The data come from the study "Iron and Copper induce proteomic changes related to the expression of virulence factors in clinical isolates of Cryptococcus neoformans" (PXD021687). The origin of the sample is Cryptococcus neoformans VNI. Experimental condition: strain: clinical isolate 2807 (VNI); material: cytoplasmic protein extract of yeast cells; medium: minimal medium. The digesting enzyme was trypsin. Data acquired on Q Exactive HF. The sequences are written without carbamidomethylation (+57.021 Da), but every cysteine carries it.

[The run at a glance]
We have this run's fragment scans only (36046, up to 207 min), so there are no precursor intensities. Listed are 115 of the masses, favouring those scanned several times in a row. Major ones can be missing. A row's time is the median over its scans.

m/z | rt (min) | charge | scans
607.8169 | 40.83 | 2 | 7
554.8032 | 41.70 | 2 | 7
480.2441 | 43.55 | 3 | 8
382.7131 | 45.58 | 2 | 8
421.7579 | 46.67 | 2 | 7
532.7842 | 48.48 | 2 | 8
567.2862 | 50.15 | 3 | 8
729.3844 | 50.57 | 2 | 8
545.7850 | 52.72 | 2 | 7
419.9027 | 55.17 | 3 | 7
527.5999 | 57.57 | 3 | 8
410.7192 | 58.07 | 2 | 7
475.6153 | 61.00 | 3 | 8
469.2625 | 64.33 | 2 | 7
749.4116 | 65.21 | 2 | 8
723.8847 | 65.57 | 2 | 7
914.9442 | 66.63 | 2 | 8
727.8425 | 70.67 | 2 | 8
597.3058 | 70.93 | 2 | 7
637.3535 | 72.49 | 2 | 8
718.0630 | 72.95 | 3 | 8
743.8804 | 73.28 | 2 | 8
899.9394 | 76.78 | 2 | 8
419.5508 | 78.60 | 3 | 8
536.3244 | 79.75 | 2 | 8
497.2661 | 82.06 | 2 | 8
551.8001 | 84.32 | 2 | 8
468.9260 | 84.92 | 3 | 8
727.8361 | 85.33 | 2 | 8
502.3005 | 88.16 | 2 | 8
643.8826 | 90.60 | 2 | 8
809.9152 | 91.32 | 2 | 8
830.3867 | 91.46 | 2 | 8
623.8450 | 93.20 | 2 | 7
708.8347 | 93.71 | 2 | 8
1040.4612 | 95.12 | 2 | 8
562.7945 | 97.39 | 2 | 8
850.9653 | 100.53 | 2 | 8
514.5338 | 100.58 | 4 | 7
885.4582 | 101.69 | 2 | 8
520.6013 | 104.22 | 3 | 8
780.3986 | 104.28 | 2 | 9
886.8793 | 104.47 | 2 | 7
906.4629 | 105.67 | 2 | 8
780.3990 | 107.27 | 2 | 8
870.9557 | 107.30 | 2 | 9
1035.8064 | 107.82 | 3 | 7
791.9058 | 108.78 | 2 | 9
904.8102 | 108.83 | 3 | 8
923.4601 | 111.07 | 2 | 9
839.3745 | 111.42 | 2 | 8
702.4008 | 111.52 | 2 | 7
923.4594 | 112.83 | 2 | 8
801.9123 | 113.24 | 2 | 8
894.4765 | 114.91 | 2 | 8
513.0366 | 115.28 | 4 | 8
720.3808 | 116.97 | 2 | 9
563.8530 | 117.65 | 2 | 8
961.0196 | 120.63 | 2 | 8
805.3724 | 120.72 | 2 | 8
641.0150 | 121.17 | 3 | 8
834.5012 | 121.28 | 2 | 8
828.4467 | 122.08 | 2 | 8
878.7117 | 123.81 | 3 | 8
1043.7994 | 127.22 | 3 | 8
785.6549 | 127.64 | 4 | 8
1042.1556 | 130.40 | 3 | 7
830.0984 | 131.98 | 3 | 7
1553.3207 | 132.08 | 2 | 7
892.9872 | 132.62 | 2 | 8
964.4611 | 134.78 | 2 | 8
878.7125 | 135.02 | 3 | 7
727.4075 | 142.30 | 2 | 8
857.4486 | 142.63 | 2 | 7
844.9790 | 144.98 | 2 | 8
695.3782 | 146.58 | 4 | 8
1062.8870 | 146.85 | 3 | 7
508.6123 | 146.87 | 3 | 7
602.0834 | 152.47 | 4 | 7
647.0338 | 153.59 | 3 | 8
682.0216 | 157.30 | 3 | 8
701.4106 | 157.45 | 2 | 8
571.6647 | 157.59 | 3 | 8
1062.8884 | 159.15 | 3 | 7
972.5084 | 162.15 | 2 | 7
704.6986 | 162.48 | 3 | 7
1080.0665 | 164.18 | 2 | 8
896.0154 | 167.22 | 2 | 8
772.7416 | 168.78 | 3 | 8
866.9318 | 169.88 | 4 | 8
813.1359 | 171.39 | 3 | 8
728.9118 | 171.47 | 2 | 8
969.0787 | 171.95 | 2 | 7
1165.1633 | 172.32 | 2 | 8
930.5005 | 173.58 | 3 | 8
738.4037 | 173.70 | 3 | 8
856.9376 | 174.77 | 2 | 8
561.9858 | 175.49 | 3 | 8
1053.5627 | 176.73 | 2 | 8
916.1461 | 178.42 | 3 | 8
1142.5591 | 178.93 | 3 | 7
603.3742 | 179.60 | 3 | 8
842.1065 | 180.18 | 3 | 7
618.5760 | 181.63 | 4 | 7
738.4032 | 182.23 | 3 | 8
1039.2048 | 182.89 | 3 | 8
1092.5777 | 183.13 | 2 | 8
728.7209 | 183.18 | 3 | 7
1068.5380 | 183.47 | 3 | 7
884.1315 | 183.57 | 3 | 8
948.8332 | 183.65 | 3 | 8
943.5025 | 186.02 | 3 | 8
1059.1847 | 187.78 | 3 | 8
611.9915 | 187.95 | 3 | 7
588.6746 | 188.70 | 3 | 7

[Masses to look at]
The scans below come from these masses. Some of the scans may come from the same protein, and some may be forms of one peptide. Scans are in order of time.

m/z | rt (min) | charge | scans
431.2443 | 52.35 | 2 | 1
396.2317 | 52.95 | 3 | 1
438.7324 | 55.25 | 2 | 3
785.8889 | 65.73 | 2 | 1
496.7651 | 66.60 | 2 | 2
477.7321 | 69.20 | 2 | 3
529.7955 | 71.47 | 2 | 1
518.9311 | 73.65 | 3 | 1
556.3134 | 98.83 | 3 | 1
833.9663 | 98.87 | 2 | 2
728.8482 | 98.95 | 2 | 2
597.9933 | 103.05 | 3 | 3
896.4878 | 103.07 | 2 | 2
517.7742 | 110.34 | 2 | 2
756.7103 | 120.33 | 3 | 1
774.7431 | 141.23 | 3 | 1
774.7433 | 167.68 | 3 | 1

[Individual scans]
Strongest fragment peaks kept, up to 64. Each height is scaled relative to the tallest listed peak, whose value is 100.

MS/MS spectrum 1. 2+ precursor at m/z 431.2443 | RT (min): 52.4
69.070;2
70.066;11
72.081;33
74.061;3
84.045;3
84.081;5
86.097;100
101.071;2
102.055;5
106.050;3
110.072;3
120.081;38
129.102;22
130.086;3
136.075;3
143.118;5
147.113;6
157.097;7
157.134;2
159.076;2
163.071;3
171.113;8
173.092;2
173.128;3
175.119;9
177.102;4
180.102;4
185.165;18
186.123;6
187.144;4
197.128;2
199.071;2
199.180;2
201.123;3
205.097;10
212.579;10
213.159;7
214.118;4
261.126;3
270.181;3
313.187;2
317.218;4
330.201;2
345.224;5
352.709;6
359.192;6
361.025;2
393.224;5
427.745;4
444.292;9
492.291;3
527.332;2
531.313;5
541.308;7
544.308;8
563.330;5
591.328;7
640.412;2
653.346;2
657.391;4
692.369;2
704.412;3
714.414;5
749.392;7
Ion assignments:
70.066: immonium P
72.081: immonium V
84.081: immonium K-NH3
86.097: immonium L/I
106.050: y1+
120.081: immonium F
129.102: int(VG-CO)
143.118: int(GL-CO)
157.097: int(VG)
163.071: y2+
171.113: int(GL)
177.102: a2+
186.123: int(GK)
197.128: int(PV)
205.097: b2+
359.192: y4+
544.308: y6+
657.391: y7+
714.414: y8+
Suggested sequence: FGLGKPVGS 0.75
Source protein: Glycogen debranching enzyme (CNAG_04879, J9VS96), if the peptide is right

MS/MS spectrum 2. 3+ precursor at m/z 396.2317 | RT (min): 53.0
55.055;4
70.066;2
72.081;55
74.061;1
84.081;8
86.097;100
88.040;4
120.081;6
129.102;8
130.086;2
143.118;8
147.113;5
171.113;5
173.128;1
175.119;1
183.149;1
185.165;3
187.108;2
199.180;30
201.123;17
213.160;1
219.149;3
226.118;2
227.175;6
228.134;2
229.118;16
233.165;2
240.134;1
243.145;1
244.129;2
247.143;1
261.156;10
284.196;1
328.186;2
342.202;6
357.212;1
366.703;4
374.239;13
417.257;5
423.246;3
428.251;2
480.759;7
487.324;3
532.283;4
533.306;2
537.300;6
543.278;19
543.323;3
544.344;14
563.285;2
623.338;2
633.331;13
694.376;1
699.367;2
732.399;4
Ion assignments:
72.081: immonium V
74.061: y1++
84.081: immonium K-NH3
86.097: immonium L/I
88.040: immonium D
129.102: y1-H2O+
130.086: y1-NH3+
147.113: y1+
173.128: int(VT-CO)
185.165: int(LV-CO)
199.180: a2+
201.123: int(VT)
213.160: int(LV)
227.175: b2+
229.118: int(LD)
328.186: int(DLV)
342.202: b3+
366.703: y6++
417.257: y3+
423.246: y7++
480.759: y8++
532.283: y4+
537.300: y9++
633.331: y5+
732.399: y6+
Suggested sequence: LLDLVTDNRK 0.90; or LLDLVTDRNK 0.05
These differ by one swap of neighbours.
Source protein: Glycogen debranching enzyme (CNAG_04879, J9VS96)
Likely interfering peptide: KEGLDVGLINK (3+), giving y2+ 261.156, y3+ 374.239, b4+ 428.251, y4+ 487.324, b5+ 543.278, y5+ 544.344, b7+ 699.367

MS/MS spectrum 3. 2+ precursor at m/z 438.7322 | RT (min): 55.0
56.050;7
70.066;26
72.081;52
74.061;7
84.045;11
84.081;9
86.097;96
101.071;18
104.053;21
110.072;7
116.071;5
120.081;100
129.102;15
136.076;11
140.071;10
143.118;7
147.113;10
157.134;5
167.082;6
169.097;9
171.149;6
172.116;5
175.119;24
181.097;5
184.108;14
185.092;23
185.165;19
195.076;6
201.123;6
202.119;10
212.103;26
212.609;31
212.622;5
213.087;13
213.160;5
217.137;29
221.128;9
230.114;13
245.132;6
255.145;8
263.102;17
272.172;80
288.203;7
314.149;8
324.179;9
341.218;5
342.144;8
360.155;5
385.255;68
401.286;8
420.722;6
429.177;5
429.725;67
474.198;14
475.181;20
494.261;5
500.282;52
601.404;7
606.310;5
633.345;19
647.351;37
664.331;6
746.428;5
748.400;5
Ion assignments:
70.066: immonium P
74.061: immonium T
84.045: immonium Q-NH3
86.097: immonium L/I
101.071: a1+
120.081: immonium F
175.119: y1+
202.119: a2+
212.103: b2-H2O+
213.087: b2-NH3+
230.114: b2+
255.145: y2-NH3+
263.102: int(FD)
272.172: y2+
324.179: y5++
360.155: b3-NH3+
385.255: y3+
429.725: p-H2O++
474.198: b4-H2O+
475.181: b4-NH3+
500.282: y4+
647.351: y5+
748.400: y6+
Suggested sequence: QTFDLPR 0.99
Source protein: Glycogen debranching enzyme (CNAG_04879, J9VS96)

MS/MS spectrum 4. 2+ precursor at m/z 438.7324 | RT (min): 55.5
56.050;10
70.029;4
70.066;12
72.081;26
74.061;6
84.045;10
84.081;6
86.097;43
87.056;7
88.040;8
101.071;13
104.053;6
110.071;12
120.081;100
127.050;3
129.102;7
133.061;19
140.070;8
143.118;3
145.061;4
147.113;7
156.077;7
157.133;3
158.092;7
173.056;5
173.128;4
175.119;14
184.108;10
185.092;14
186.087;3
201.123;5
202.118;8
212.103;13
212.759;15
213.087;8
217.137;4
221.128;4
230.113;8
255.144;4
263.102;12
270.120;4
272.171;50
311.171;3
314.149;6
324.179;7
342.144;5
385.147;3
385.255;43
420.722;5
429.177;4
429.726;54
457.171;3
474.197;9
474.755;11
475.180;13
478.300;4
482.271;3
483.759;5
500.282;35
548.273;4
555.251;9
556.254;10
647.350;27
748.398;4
The same precursor as scan 3 and at about the same time. The peaks in common include scan 3's b2+, y1+, y2+, y3+, y4+, y5+, y5++ and y6+.
Ion assignments:
70.066: immonium P
74.061: immonium T
84.045: immonium Q-NH3
86.097: immonium L/I
88.040: immonium D
101.071: a1+
120.081: immonium F
158.092: y1-NH3+
175.119: y1+
202.118: a2+
212.103: b2-H2O+
213.087: b2-NH3+
230.113: b2+
255.144: y2-NH3+
263.102: int(FD)
272.171: y2+
324.179: y5++
385.255: y3+
429.726: p-H2O++
474.197: b4-H2O+
475.180: b4-NH3+
482.271: y4-H2O+
500.282: y4+
647.350: y5+
748.398: y6+
Suggested sequence: QTFDLPR 0.99
Source protein: Glycogen debranching enzyme (CNAG_04879, J9VS96)

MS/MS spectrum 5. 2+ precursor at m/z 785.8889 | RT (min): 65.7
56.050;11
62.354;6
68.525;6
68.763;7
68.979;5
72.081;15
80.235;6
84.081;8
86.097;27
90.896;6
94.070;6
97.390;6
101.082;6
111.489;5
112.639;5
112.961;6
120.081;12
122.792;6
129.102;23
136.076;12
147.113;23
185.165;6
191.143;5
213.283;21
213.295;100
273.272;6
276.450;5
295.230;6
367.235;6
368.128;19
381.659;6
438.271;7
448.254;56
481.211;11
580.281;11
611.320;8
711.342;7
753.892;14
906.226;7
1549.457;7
Ion assignments:
72.081: immonium V
84.081: immonium K-NH3
86.097: immonium L/I
120.081: immonium F
129.102: y1-H2O+
136.076: immonium Y
147.113: y1+
368.128: b3+
448.254: y4+
481.211: b4+
580.281: b5+
611.320: y5+
753.892: p-CH4SO++
Suggested sequence: GYM[Oxidation]LVAHTAYPGFK 0.90
Source protein: Glycogen debranching enzyme (CNAG_04879, J9VS96)

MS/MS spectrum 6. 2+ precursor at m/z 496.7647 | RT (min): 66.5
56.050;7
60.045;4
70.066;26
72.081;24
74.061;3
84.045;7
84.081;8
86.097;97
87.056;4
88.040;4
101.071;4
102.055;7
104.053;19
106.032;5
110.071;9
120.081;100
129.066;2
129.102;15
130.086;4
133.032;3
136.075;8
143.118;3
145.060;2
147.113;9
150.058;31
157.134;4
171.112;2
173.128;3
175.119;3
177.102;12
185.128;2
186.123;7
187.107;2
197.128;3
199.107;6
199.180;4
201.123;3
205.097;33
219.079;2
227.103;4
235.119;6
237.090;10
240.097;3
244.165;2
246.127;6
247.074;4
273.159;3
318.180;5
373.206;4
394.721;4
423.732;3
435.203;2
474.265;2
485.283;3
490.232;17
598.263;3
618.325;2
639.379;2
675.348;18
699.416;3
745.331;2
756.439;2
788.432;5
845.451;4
Ion assignments:
60.045: immonium S
70.066: immonium P
72.081: immonium V
84.081: immonium K-NH3
86.097: immonium L/I
104.053: immonium M
120.081: immonium F
143.118: int(GL-CO)
145.060: int(GS)
150.058: y1+
171.112: int(GL)
177.102: a2+
186.123: int(GK)
197.128: int(PV)
205.097: b2+
219.079: y2-H2O+
237.090: y2+
318.180: b3+
394.721: y8++
485.283: b5-H2O+
490.232: y5+
618.325: y6+
675.348: y7+
699.416: b7+
756.439: b8+
788.432: y8+
845.451: y9+
Suggested sequence: FGLGKPVGSM 0.99
Source protein: Glycogen debranching enzyme (CNAG_04879, J9VS96)

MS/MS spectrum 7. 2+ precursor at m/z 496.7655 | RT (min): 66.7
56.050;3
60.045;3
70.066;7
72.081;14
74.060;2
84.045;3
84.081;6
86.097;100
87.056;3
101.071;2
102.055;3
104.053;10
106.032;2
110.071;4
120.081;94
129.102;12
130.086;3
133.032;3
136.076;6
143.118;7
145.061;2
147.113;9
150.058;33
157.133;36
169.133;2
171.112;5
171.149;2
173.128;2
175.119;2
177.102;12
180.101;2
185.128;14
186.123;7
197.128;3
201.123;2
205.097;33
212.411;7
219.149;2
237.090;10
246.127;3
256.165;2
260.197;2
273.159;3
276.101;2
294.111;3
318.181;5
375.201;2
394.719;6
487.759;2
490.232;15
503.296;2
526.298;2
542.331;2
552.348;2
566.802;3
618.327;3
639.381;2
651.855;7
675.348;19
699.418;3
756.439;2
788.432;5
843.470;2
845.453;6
The same precursor as scan 6 and at about the same time. Shared peaks include scan 6's y1+, y2+, y5+, y6+, y7+, y8+, y8++ and y9+.
Ion assignments:
60.045: immonium S
70.066: immonium P
72.081: immonium V
84.081: immonium K-NH3
86.097: immonium L/I
104.053: immonium M
120.081: immonium F
143.118: int(GL-CO)
145.061: int(GS)
150.058: y1+
169.133: int(PV-CO)
171.112: int(GL)
177.102: a2+
186.123: int(GK)
197.128: int(PV)
205.097: b2+
237.090: y2+
276.101: y3-H2O+
294.111: y3+
318.181: b3+
375.201: b4+
394.719: y8++
487.759: p-H2O++
490.232: y5+
503.296: b5+
618.327: y6+
675.348: y7+
699.418: b7+
756.439: b8+
788.432: y8+
843.470: b9+
845.453: y9+
Suggested sequence: FGLGKPVGSM 0.99
Source protein: Glycogen debranching enzyme (CNAG_04879, J9VS96)

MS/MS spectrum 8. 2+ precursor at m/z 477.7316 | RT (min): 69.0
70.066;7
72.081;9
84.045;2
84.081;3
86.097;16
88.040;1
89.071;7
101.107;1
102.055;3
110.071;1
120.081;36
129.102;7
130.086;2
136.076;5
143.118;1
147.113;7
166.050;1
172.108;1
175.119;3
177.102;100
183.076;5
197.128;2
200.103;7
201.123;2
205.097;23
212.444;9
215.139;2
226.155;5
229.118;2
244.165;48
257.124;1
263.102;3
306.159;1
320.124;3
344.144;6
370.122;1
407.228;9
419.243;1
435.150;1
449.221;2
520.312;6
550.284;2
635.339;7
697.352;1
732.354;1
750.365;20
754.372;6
Ion assignments:
70.066: immonium P
84.081: immonium K-NH3
86.097: immonium L/I
88.040: immonium D
101.107: immonium K
120.081: immonium F
129.102: y1-H2O+
130.086: y1-NH3+
136.076: immonium Y
147.113: y1+
177.102: a2+
201.123: int(DL-CO)
205.097: b2+
226.155: y2-H2O+
229.118: int(DL)
244.165: y2+
263.102: int(FD)
320.124: b3+
344.144: int(DDL)
407.228: y3+
435.150: b4+
449.221: y7++
520.312: y4+
635.339: y5+
732.354: y6-H2O+
750.365: y6+
Suggested sequence: GFDDLYPK 0.99
Source protein: Glycogen debranching enzyme (CNAG_04879, J9VS96)

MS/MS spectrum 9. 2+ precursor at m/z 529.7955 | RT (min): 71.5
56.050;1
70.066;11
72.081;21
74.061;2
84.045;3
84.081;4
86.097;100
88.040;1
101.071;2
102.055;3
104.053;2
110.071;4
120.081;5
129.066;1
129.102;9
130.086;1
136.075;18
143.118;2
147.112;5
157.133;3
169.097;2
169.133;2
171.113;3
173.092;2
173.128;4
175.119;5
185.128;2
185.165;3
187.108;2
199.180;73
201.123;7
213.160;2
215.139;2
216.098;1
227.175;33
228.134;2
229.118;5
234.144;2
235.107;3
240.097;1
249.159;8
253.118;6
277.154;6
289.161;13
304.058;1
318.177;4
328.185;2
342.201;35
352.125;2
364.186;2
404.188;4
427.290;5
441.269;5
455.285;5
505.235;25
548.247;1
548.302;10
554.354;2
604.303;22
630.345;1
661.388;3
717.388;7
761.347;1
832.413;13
Compared with scan 2, this peptide measures about 128.10 Da lighter. Shared peaks include scan 2's b2+ and b3+. Shifted by that mass: that scan's y3+ to 289.161 (y2+ here), y4+ to 404.188 (y3+ here), y5+ to 505.235 (y4+ here), y6+ to 604.303 (y5+ here).
Ion assignments:
72.081: immonium V
74.061: immonium T
86.097: immonium L/I
88.040: immonium D
173.128: int(VT-CO)
175.119: y1+
185.165: int(LV-CO)
199.180: a2+
201.123: int(VT)
213.160: int(LV)
227.175: b2+
229.118: int(LD)
289.161: y2+
328.185: int(DLV)
342.201: b3+
404.188: y3+
427.290: a4+
441.269: int(LDLV)
455.285: b4+
505.235: y4+
554.354: b5+
604.303: y5+
717.388: y6+
832.413: y7+
Suggested sequence: LLDLVTDNR 0.99
Source protein: Glycogen debranching enzyme (CNAG_04879, J9VS96)

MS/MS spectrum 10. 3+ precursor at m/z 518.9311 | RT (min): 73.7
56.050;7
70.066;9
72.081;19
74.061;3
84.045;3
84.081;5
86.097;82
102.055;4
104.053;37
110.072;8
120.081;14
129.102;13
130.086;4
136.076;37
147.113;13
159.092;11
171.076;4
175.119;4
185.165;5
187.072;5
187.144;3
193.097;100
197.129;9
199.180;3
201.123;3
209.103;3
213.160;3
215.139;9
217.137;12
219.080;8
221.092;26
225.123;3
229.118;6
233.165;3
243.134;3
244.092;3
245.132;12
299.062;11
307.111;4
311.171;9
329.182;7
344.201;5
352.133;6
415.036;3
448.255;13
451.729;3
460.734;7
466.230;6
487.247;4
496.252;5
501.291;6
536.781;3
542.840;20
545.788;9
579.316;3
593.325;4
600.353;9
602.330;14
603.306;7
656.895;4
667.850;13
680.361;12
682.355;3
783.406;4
Compared with scan 5, this peptide measures about 15.99 Da lighter. The peaks in common include that scan's y1+ and y4+. Moved by the same mass: scan 5's b3+ to 352.133.
Ion assignments:
70.066: immonium P
72.081: immonium V
74.061: y1++
84.081: immonium K-NH3
86.097: immonium L/I
104.053: immonium M
110.072: immonium H
120.081: immonium F
129.102: y1-H2O+
130.086: y1-NH3+
136.076: immonium Y
147.113: y1+
185.165: int(LV-CO)
193.097: a2+
209.103: int(AH)
213.160: int(LV)
217.137: int(ML-CO)
221.092: b2+
245.132: int(ML)
344.201: int(MLV)
352.133: b3+
448.255: y4+
451.729: y8-H2O++
460.734: y8++
487.247: y9-H2O++
496.252: y9++
536.781: y10-H2O++
545.788: y10++
593.325: y11-H2O++
602.330: y11++
667.850: y12++
682.355: y6+
783.406: y7+
Suggested sequence: GYMLVAHTAYPGFK 0.99
Source protein: Glycogen debranching enzyme (CNAG_04879, J9VS96)

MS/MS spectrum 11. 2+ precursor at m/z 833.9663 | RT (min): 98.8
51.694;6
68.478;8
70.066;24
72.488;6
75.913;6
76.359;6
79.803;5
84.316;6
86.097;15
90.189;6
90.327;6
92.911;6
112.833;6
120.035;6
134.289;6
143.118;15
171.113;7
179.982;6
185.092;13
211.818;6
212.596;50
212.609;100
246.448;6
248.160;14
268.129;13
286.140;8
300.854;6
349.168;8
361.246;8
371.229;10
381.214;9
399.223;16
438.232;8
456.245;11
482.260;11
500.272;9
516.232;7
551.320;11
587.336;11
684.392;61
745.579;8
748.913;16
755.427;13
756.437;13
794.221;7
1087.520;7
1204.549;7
Ion assignments:
70.066: immonium P
86.097: immonium L/I
143.118: a2+
171.113: b2+
248.160: y2+
268.129: int(PST-H2O)
286.140: int(PST)
361.246: y3+
399.223: int(IPST)
438.232: b5-H2O+
456.245: b5+
500.272: int(PSTLT)
551.320: b6-H2O+
587.336: y5+
684.392: y6+
748.913: y14++
755.427: y7+
Suggested sequence: GIPSTLTEIAPPEITK 0.90
Source protein: Glycogen debranching enzyme (CNAG_04879, J9VS96)

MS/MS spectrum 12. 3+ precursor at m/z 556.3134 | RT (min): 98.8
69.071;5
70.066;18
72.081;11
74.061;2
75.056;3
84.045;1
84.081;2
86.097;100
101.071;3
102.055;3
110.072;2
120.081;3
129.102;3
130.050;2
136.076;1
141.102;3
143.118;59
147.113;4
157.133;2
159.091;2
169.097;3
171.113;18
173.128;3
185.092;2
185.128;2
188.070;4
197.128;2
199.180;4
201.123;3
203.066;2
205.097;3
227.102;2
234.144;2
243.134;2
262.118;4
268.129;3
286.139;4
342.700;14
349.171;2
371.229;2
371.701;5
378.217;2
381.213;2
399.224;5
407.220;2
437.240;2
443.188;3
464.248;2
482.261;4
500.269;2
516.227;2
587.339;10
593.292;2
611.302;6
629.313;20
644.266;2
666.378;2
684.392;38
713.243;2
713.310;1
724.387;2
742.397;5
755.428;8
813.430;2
Same neutral mass as scan 11, in a different charge state and at about the same time. Shared peaks include scan 11's b2+, y5+, y6+ and y7+.
Ion assignments:
70.066: immonium P
74.061: y1++
84.045: immonium E-H2O
84.081: immonium K-NH3
86.097: immonium L/I
102.055: immonium E
129.102: y1-H2O+
141.102: int(AP-CO)
143.118: a2+
147.113: y1+
157.133: int(IA-CO)
169.097: int(AP)
171.113: b2+
185.092: int(PS)
185.128: int(IA)
227.102: int(PE)
243.134: int(EI)
268.129: int(PST-H2O)
286.139: int(PST)
342.700: y6++
378.217: y7++
399.224: int(IPST)
437.240: int(PPEI)
500.269: int(PSTLT)
587.339: y5+
629.313: int(PSTLTE)
666.378: y6-H2O+
684.392: y6+
755.428: y7+
Suggested sequence: GIPSTLTEIAPPEITK 0.90
Source protein: Glycogen debranching enzyme (CNAG_04879, J9VS96)

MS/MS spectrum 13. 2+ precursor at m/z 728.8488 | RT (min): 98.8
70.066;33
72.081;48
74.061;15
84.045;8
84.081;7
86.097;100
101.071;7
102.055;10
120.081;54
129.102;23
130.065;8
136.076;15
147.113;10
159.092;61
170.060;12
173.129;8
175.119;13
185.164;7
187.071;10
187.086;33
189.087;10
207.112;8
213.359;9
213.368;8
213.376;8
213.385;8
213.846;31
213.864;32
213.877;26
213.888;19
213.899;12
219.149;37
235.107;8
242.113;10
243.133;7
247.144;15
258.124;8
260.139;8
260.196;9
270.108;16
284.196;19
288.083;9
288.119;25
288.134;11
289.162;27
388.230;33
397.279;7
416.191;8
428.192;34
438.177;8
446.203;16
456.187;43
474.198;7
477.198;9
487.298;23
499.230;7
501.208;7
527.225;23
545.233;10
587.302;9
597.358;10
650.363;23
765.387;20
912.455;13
Ion assignments:
72.081: immonium V
74.061: immonium T
84.045: immonium E-H2O
102.055: a1+
120.081: immonium F
136.076: immonium Y
159.092: immonium W
175.119: y1+
187.071: b2+
258.124: int(WA)
260.139: int(TW-CO)
270.108: b3-H2O+
288.119: b3+
288.134: int(TW)
289.162: y2+
388.230: y3+
416.191: int(GTWA)
446.203: a4+
456.187: b4-H2O+
474.198: b4+
487.298: y4+
527.225: b5-H2O+
545.233: b5+
650.363: y5+
765.387: y6+
912.455: y7+
Suggested sequence: EGTWAFDYVVNR 0.99
Source protein: Glycogen debranching enzyme (CNAG_04879, J9VS96)

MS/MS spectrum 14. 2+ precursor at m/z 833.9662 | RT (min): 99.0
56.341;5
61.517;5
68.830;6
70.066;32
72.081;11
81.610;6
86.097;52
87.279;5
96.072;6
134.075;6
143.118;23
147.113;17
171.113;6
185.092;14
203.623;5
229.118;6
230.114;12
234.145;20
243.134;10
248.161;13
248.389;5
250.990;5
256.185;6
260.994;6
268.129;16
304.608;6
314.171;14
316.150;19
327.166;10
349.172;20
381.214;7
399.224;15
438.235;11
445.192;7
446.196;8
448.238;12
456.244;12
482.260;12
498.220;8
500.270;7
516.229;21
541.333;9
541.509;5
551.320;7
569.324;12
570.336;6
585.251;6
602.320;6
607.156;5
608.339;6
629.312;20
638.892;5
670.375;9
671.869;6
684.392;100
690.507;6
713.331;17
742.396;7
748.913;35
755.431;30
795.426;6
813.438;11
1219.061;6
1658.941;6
The same precursor as scan 11 and at about the same time. Shared peaks include scan 11's b2+, b5+, y2+, y6+, y7+ and y14++.
Ion assignments:
70.066: immonium P
86.097: immonium L/I
143.118: a2+
147.113: y1+
171.113: b2+
185.092: int(PS)
243.134: int(EI)
248.161: y2+
314.171: int(EIA)
399.224: int(IPST)
438.235: b5-H2O+
456.244: b5+
500.270: int(PSTLT)
541.333: a6+
551.320: b6-H2O+
569.324: b6+
670.375: b7+
684.392: y6+
748.913: y14++
755.431: y7+
Suggested sequence: GIPSTLTEIAPPEITK 0.99
Source protein: Glycogen debranching enzyme (CNAG_04879, J9VS96)
Likely interfering peptide: SDLEALSIQCVVDSK (2+), giving y2+ 234.145, b3+ 316.150, y3+ 349.172, b4+ 445.192, y4+ 448.238, b5+ 516.229, b6+ 629.312

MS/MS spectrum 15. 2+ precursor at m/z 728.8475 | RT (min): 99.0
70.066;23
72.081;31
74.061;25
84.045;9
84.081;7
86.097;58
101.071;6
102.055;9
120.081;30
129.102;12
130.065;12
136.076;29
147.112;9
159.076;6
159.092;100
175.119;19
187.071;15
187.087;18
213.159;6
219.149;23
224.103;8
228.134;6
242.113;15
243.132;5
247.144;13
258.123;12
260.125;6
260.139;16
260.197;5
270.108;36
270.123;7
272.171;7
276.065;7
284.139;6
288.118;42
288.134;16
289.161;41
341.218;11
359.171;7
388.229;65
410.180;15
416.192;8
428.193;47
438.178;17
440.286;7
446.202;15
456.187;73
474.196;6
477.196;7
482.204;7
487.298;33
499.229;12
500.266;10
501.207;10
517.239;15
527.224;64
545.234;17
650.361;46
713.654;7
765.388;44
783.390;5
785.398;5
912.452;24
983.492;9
The same precursor as scan 13 and at about the same time. The peaks in common include that scan's b5+, y1+, y2+, y3+, y4+, y5+, y6+ and y7+.
Ion assignments:
72.081: immonium V
74.061: immonium T
84.045: immonium E-H2O
102.055: a1+
120.081: immonium F
136.076: immonium Y
159.076: a2+
159.092: immonium W
175.119: y1+
187.071: b2+
258.123: int(WA)
260.125: a3+
260.139: int(TW-CO)
270.108: b3-H2O+
270.123: int(TW-H2O)
288.118: b3+
288.134: int(TW)
289.161: y2+
359.171: int(TWA)
388.229: y3+
416.192: int(GTWA)
446.202: a4+
456.187: b4-H2O+
474.196: b4+
487.298: y4+
517.239: a5+
527.224: b5-H2O+
545.234: b5+
650.361: y5+
765.388: y6+
912.452: y7+
983.492: y8+
Suggested sequence: EGTWAFDYVVNR 0.99
Source protein: Glycogen debranching enzyme (CNAG_04879, J9VS96)

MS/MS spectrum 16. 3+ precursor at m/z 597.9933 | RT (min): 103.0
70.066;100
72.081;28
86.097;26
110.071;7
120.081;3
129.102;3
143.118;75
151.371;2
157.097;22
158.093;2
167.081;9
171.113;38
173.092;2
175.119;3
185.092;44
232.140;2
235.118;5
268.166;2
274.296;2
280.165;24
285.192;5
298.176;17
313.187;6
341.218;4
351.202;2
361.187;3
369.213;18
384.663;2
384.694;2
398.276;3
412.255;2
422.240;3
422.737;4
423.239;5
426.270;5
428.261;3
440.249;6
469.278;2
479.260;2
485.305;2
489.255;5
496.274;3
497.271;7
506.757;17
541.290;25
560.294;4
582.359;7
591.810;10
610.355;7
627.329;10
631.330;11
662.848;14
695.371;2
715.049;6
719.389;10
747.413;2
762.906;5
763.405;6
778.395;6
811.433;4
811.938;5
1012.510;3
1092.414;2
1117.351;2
Ion assignments:
70.066: immonium P
72.081: immonium V
86.097: immonium L/I
110.071: immonium H
120.081: immonium F
143.118: a2+
157.097: int(PS-CO)
158.093: y1-NH3+
167.081: int(PS-H2O)
171.113: b2+
175.119: y1+
185.092: int(PS)
235.118: int(PH)
268.166: b3+
280.165: int(PSL-H2O)
298.176: int(PSL)
313.187: int(LAAG)
369.213: int(PSLA)
440.249: int(PSLAA)
489.255: y4+
497.271: int(PSLAAG)
506.757: y9++
541.290: y16+++
560.294: y5+
582.359: a7+
591.810: y11++
610.355: b7+
627.329: y12++
631.330: y6+
662.848: y13++
719.389: y14++
762.906: y15++
763.405: y15++ iso1
778.395: y7+
811.433: y16++
811.938: y16++ iso1
1012.510: y9+
Suggested sequence: AVPSLAAGLPHFAAGWAR 0.99
Source protein: Glycogen debranching enzyme (CNAG_04879, J9VS96)

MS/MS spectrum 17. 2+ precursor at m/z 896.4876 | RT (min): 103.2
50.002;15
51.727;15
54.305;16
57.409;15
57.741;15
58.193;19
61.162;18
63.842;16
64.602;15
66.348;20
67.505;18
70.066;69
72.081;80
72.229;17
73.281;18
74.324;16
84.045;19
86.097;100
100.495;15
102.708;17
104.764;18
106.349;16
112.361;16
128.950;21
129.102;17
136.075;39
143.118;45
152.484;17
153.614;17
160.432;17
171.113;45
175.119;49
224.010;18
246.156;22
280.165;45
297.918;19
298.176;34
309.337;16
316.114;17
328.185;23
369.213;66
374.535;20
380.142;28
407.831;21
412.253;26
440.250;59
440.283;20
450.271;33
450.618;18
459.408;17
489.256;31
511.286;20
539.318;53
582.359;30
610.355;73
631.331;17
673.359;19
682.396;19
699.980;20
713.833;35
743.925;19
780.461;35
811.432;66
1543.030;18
The same neutral mass as scan 16, in a different charge state and at about the same time. The peaks in common include scan 16's b2+, b7+, y1+, y4+, y6+ and y16++.
Ion assignments:
70.066: immonium P
72.081: immonium V
86.097: immonium L/I
143.118: a2+
171.113: b2+
175.119: y1+
246.156: y2+
280.165: int(PSL-H2O)
298.176: int(PSL)
369.213: int(PSLA)
440.250: int(PSLAA)
450.271: b5-H2O+
489.256: y4+
539.318: b6+
582.359: a7+
610.355: b7+
631.331: y6+
780.461: b9+
811.432: y16++
Suggested sequence: AVPSLAAGLPHFAAGWAR 0.90
Source protein: Glycogen debranching enzyme (CNAG_04879, J9VS96)

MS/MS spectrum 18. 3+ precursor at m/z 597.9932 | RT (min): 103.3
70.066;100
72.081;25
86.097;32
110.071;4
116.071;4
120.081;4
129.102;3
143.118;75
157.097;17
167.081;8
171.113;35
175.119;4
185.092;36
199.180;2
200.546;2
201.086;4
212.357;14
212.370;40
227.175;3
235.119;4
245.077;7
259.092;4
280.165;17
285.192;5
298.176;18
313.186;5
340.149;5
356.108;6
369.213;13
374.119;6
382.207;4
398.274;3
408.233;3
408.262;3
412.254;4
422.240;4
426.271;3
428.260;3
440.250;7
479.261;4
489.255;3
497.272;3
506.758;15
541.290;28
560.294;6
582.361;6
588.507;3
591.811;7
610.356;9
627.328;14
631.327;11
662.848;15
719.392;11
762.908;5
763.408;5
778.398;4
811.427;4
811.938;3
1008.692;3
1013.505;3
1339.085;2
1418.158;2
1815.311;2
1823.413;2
The same precursor as scan 16 and at about the same time. Recurring here: scan 16's y9++, y11++, y12++, y13++, y14++, y15++, y16++ and y16+++.
Ion assignments:
70.066: immonium P
72.081: immonium V
86.097: immonium L/I
110.071: immonium H
120.081: immonium F
143.118: a2+
157.097: int(PS-CO)
167.081: int(PS-H2O)
171.113: b2+
175.119: y1+
185.092: int(PS)
235.119: int(PH)
280.165: int(PSL-H2O)
298.176: int(PSL)
313.186: int(LAAG)
369.213: int(PSLA)
440.250: int(PSLAA)
489.255: y4+
497.272: int(PSLAAG)
506.758: y9++
541.290: y16+++
560.294: y5+
582.361: a7+
591.811: y11++
610.356: b7+
627.328: y12++
631.327: y6+
662.848: y13++
719.392: y14++
762.908: y15++
763.408: y15++ iso1
778.398: y7+
811.427: y16++
Suggested sequence: AVPSLAAGLPHFAAGWAR 0.99
Source protein: Glycogen debranching enzyme (CNAG_04879, J9VS96)

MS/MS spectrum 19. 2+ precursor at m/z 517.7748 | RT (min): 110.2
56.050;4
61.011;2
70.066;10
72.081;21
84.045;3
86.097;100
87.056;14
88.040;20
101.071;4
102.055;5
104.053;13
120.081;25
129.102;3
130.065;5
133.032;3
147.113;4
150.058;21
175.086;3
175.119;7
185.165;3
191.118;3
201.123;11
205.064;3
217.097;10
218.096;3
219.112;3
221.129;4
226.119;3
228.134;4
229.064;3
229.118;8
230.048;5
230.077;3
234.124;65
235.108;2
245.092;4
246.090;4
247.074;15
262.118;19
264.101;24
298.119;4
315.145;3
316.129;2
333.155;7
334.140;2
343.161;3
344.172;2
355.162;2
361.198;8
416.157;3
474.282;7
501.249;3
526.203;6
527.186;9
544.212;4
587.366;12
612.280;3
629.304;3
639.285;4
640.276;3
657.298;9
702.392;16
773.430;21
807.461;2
Ion assignments:
86.097: immonium L/I
87.056: a1+
88.040: immonium D
120.081: immonium F
175.119: y1+
191.118: int(FA-CO)
201.123: int(DL-CO)
219.112: int(FA)
229.118: int(DL)
234.124: a2+
245.092: b2-NH3+
262.118: b2+
315.145: b3-H2O+
316.129: b3-NH3+
333.155: b3+
334.140: int(FAD)
344.172: y2-NH3+
361.198: y2+
474.282: y3+
587.366: y4+
702.392: y5+
773.430: y6+
Suggested sequence: NFADLLWR 0.99
Source protein: Glycogen debranching enzyme (CNAG_04879, J9VS96)

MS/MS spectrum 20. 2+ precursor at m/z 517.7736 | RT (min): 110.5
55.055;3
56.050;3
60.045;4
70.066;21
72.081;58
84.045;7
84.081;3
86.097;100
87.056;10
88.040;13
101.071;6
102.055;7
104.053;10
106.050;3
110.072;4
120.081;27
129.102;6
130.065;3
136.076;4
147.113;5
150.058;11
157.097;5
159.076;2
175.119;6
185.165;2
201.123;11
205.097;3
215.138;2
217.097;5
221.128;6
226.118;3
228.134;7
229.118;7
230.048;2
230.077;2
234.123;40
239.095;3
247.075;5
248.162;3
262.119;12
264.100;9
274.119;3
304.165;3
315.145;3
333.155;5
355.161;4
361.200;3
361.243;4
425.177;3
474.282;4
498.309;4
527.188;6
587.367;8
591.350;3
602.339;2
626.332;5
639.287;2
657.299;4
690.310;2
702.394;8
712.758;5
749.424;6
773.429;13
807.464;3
The same precursor as scan 19 and at about the same time. The peaks in common include scan 19's b2+, b3+, y1+, y2+, y3+, y4+, y5+ and y6+.
Ion assignments:
86.097: immonium L/I
87.056: a1+
88.040: immonium D
120.081: immonium F
175.119: y1+
201.123: int(DL-CO)
229.118: int(DL)
234.123: a2+
262.119: b2+
315.145: b3-H2O+
333.155: b3+
361.200: y2+
474.282: y3+
587.367: y4+
702.394: y5+
773.429: y6+
Suggested sequence: NFADLLWR 0.99
Source protein: Glycogen debranching enzyme (CNAG_04879, J9VS96)

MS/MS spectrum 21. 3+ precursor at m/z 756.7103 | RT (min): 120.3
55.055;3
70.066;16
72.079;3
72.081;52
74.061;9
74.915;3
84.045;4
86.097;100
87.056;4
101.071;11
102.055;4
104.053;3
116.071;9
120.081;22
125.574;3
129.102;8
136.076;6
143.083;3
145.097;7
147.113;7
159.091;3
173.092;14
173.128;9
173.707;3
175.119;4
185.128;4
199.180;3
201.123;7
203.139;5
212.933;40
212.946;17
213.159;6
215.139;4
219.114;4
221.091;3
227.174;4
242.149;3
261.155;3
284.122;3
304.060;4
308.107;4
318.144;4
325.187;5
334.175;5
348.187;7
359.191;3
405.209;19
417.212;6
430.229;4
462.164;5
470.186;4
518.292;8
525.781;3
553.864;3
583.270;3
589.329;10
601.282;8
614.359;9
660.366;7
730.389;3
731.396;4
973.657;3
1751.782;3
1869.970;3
Ion assignments:
72.081: immonium V
74.061: y1++
84.045: immonium E-H2O
86.097: immonium L/I
87.056: immonium N
102.055: immonium E
120.081: immonium F
129.102: y1-H2O+
143.083: int(AA)
145.097: a2+
147.113: y1+
173.092: b2+
173.128: int(LS-CO)
185.128: int(AL)
201.123: int(LS)
213.159: int(LV)
242.149: int(GAL)
261.155: y2+
284.122: b3-H2O+
308.107: int(FC)
348.187: y3+
359.191: int(LSTG)
405.209: y4+
470.186: b5-H2O+
518.292: y5+
583.270: b6-H2O+
589.329: y6+
601.282: b6+
660.366: y7+
Suggested sequence: TAEDALSTGALVTFCAAALGSNK 0.90
Source protein: Glycogen debranching enzyme (CNAG_04879, J9VS96)

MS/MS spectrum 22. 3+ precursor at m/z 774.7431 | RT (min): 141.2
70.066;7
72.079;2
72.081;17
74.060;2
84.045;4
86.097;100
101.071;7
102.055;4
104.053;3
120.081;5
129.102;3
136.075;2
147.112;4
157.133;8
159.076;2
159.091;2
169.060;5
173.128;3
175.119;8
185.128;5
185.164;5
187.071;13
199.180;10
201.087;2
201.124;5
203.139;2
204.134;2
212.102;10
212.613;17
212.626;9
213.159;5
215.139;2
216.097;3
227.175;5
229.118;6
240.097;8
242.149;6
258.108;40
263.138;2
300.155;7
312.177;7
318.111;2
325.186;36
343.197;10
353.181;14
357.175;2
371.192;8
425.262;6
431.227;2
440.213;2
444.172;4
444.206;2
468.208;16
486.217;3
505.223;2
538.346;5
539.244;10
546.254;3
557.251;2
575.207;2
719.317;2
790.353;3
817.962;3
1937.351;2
Ion assignments:
72.081: immonium V
84.045: immonium E-H2O
86.097: immonium L/I
101.071: immonium Q
102.055: a1+
104.053: immonium M
157.133: int(AI-CO)
159.076: a2+
169.060: b2-H2O+
175.119: y1+
185.128: int(AI)
185.164: int(LV-CO)
187.071: b2+
199.180: int(IL-CO)
201.124: int(ID-CO)
213.159: int(LV)
216.097: int(SQ)
227.175: int(IL)
229.118: int(ID)
240.097: b3-H2O+
242.149: int(QL)
258.108: b3+
300.155: int(AID)
312.177: y2+
318.111: int(DAM)
343.197: a4+
353.181: b4-H2O+
357.175: int(QLD)
371.192: b4+
425.262: y3+
444.206: int(SQLD)
468.208: b5-H2O+
486.217: b5+
538.346: y4+
539.244: b6-H2O+
557.251: b6+
817.962: y14++
Suggested sequence: EGAIDAMSQLDLVDLNVILHR 0.99
Source protein: Glycogen debranching enzyme (CNAG_04879, J9VS96)

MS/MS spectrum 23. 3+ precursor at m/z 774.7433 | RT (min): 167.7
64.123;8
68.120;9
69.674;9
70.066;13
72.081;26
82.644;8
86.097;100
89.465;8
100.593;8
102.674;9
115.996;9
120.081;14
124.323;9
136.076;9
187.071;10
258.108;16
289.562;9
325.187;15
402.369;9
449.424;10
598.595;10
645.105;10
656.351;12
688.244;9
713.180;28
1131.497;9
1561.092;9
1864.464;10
Ion assignments:
72.081: immonium V
86.097: immonium L/I
187.071: b2+
258.108: b3+
1131.497: b11+
Suggested sequence: EGAIDAMSQLDLVDLNVILHR 0.60
Source protein: Glycogen debranching enzyme (CNAG_04879, J9VS96), if the peptide is right

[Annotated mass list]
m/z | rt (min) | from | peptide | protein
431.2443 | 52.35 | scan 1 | FGLGKPVGS (uncertain) | Glycogen debranching enzyme (J9VS96), if the peptide is right
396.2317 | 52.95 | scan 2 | LLDLVTDNRK | Glycogen debranching enzyme (J9VS96)
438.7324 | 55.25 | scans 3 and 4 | QTFDLPR | Glycogen debranching enzyme (J9VS96)
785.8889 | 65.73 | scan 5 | GYM[Oxidation]LVAHTAYPGFK | Glycogen debranching enzyme (J9VS96)
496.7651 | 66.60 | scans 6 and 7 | FGLGKPVGSM | Glycogen debranching enzyme (J9VS96)
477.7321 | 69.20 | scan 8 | GFDDLYPK | Glycogen debranching enzyme (J9VS96)
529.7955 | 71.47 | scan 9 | LLDLVTDNR | Glycogen debranching enzyme (J9VS96)
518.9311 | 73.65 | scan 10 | GYMLVAHTAYPGFK | Glycogen debranching enzyme (J9VS96)
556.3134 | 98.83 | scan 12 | GIPSTLTEIAPPEITK | Glycogen debranching enzyme (J9VS96)
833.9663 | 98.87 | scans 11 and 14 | GIPSTLTEIAPPEITK | Glycogen debranching enzyme (J9VS96)
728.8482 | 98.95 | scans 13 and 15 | EGTWAFDYVVNR | Glycogen debranching enzyme (J9VS96)
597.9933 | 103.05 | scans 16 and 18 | AVPSLAAGLPHFAAGWAR | Glycogen debranching enzyme (J9VS96)
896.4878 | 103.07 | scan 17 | AVPSLAAGLPHFAAGWAR | Glycogen debranching enzyme (J9VS96)
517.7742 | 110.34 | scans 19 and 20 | NFADLLWR | Glycogen debranching enzyme (J9VS96)
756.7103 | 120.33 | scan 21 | TAEDALSTGALVTFCAAALGSNK | Glycogen debranching enzyme (J9VS96)
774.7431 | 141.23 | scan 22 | EGAIDAMSQLDLVDLNVILHR | Glycogen debranching enzyme (J9VS96)
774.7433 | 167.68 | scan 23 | EGAIDAMSQLDLVDLNVILHR (uncertain) | Glycogen debranching enzyme (J9VS96), if the peptide is right

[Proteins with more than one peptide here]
- Scans 2, 3, 4, 5, 6, 7, 8, 9, 10, 11, 12, 13, 14, 15, 16, 17, 18, 19, 20, 21 and 22: 12 peptides of Glycogen debranching enzyme (CNAG_04879, J9VS96). These scans cover residues 671-688, 742-782, 839-852, 891-906, 948-968, 1022-1033, 1037-1043 and 1125-1142 of its 1593 residues. Scans 1 and 23 may belong here too.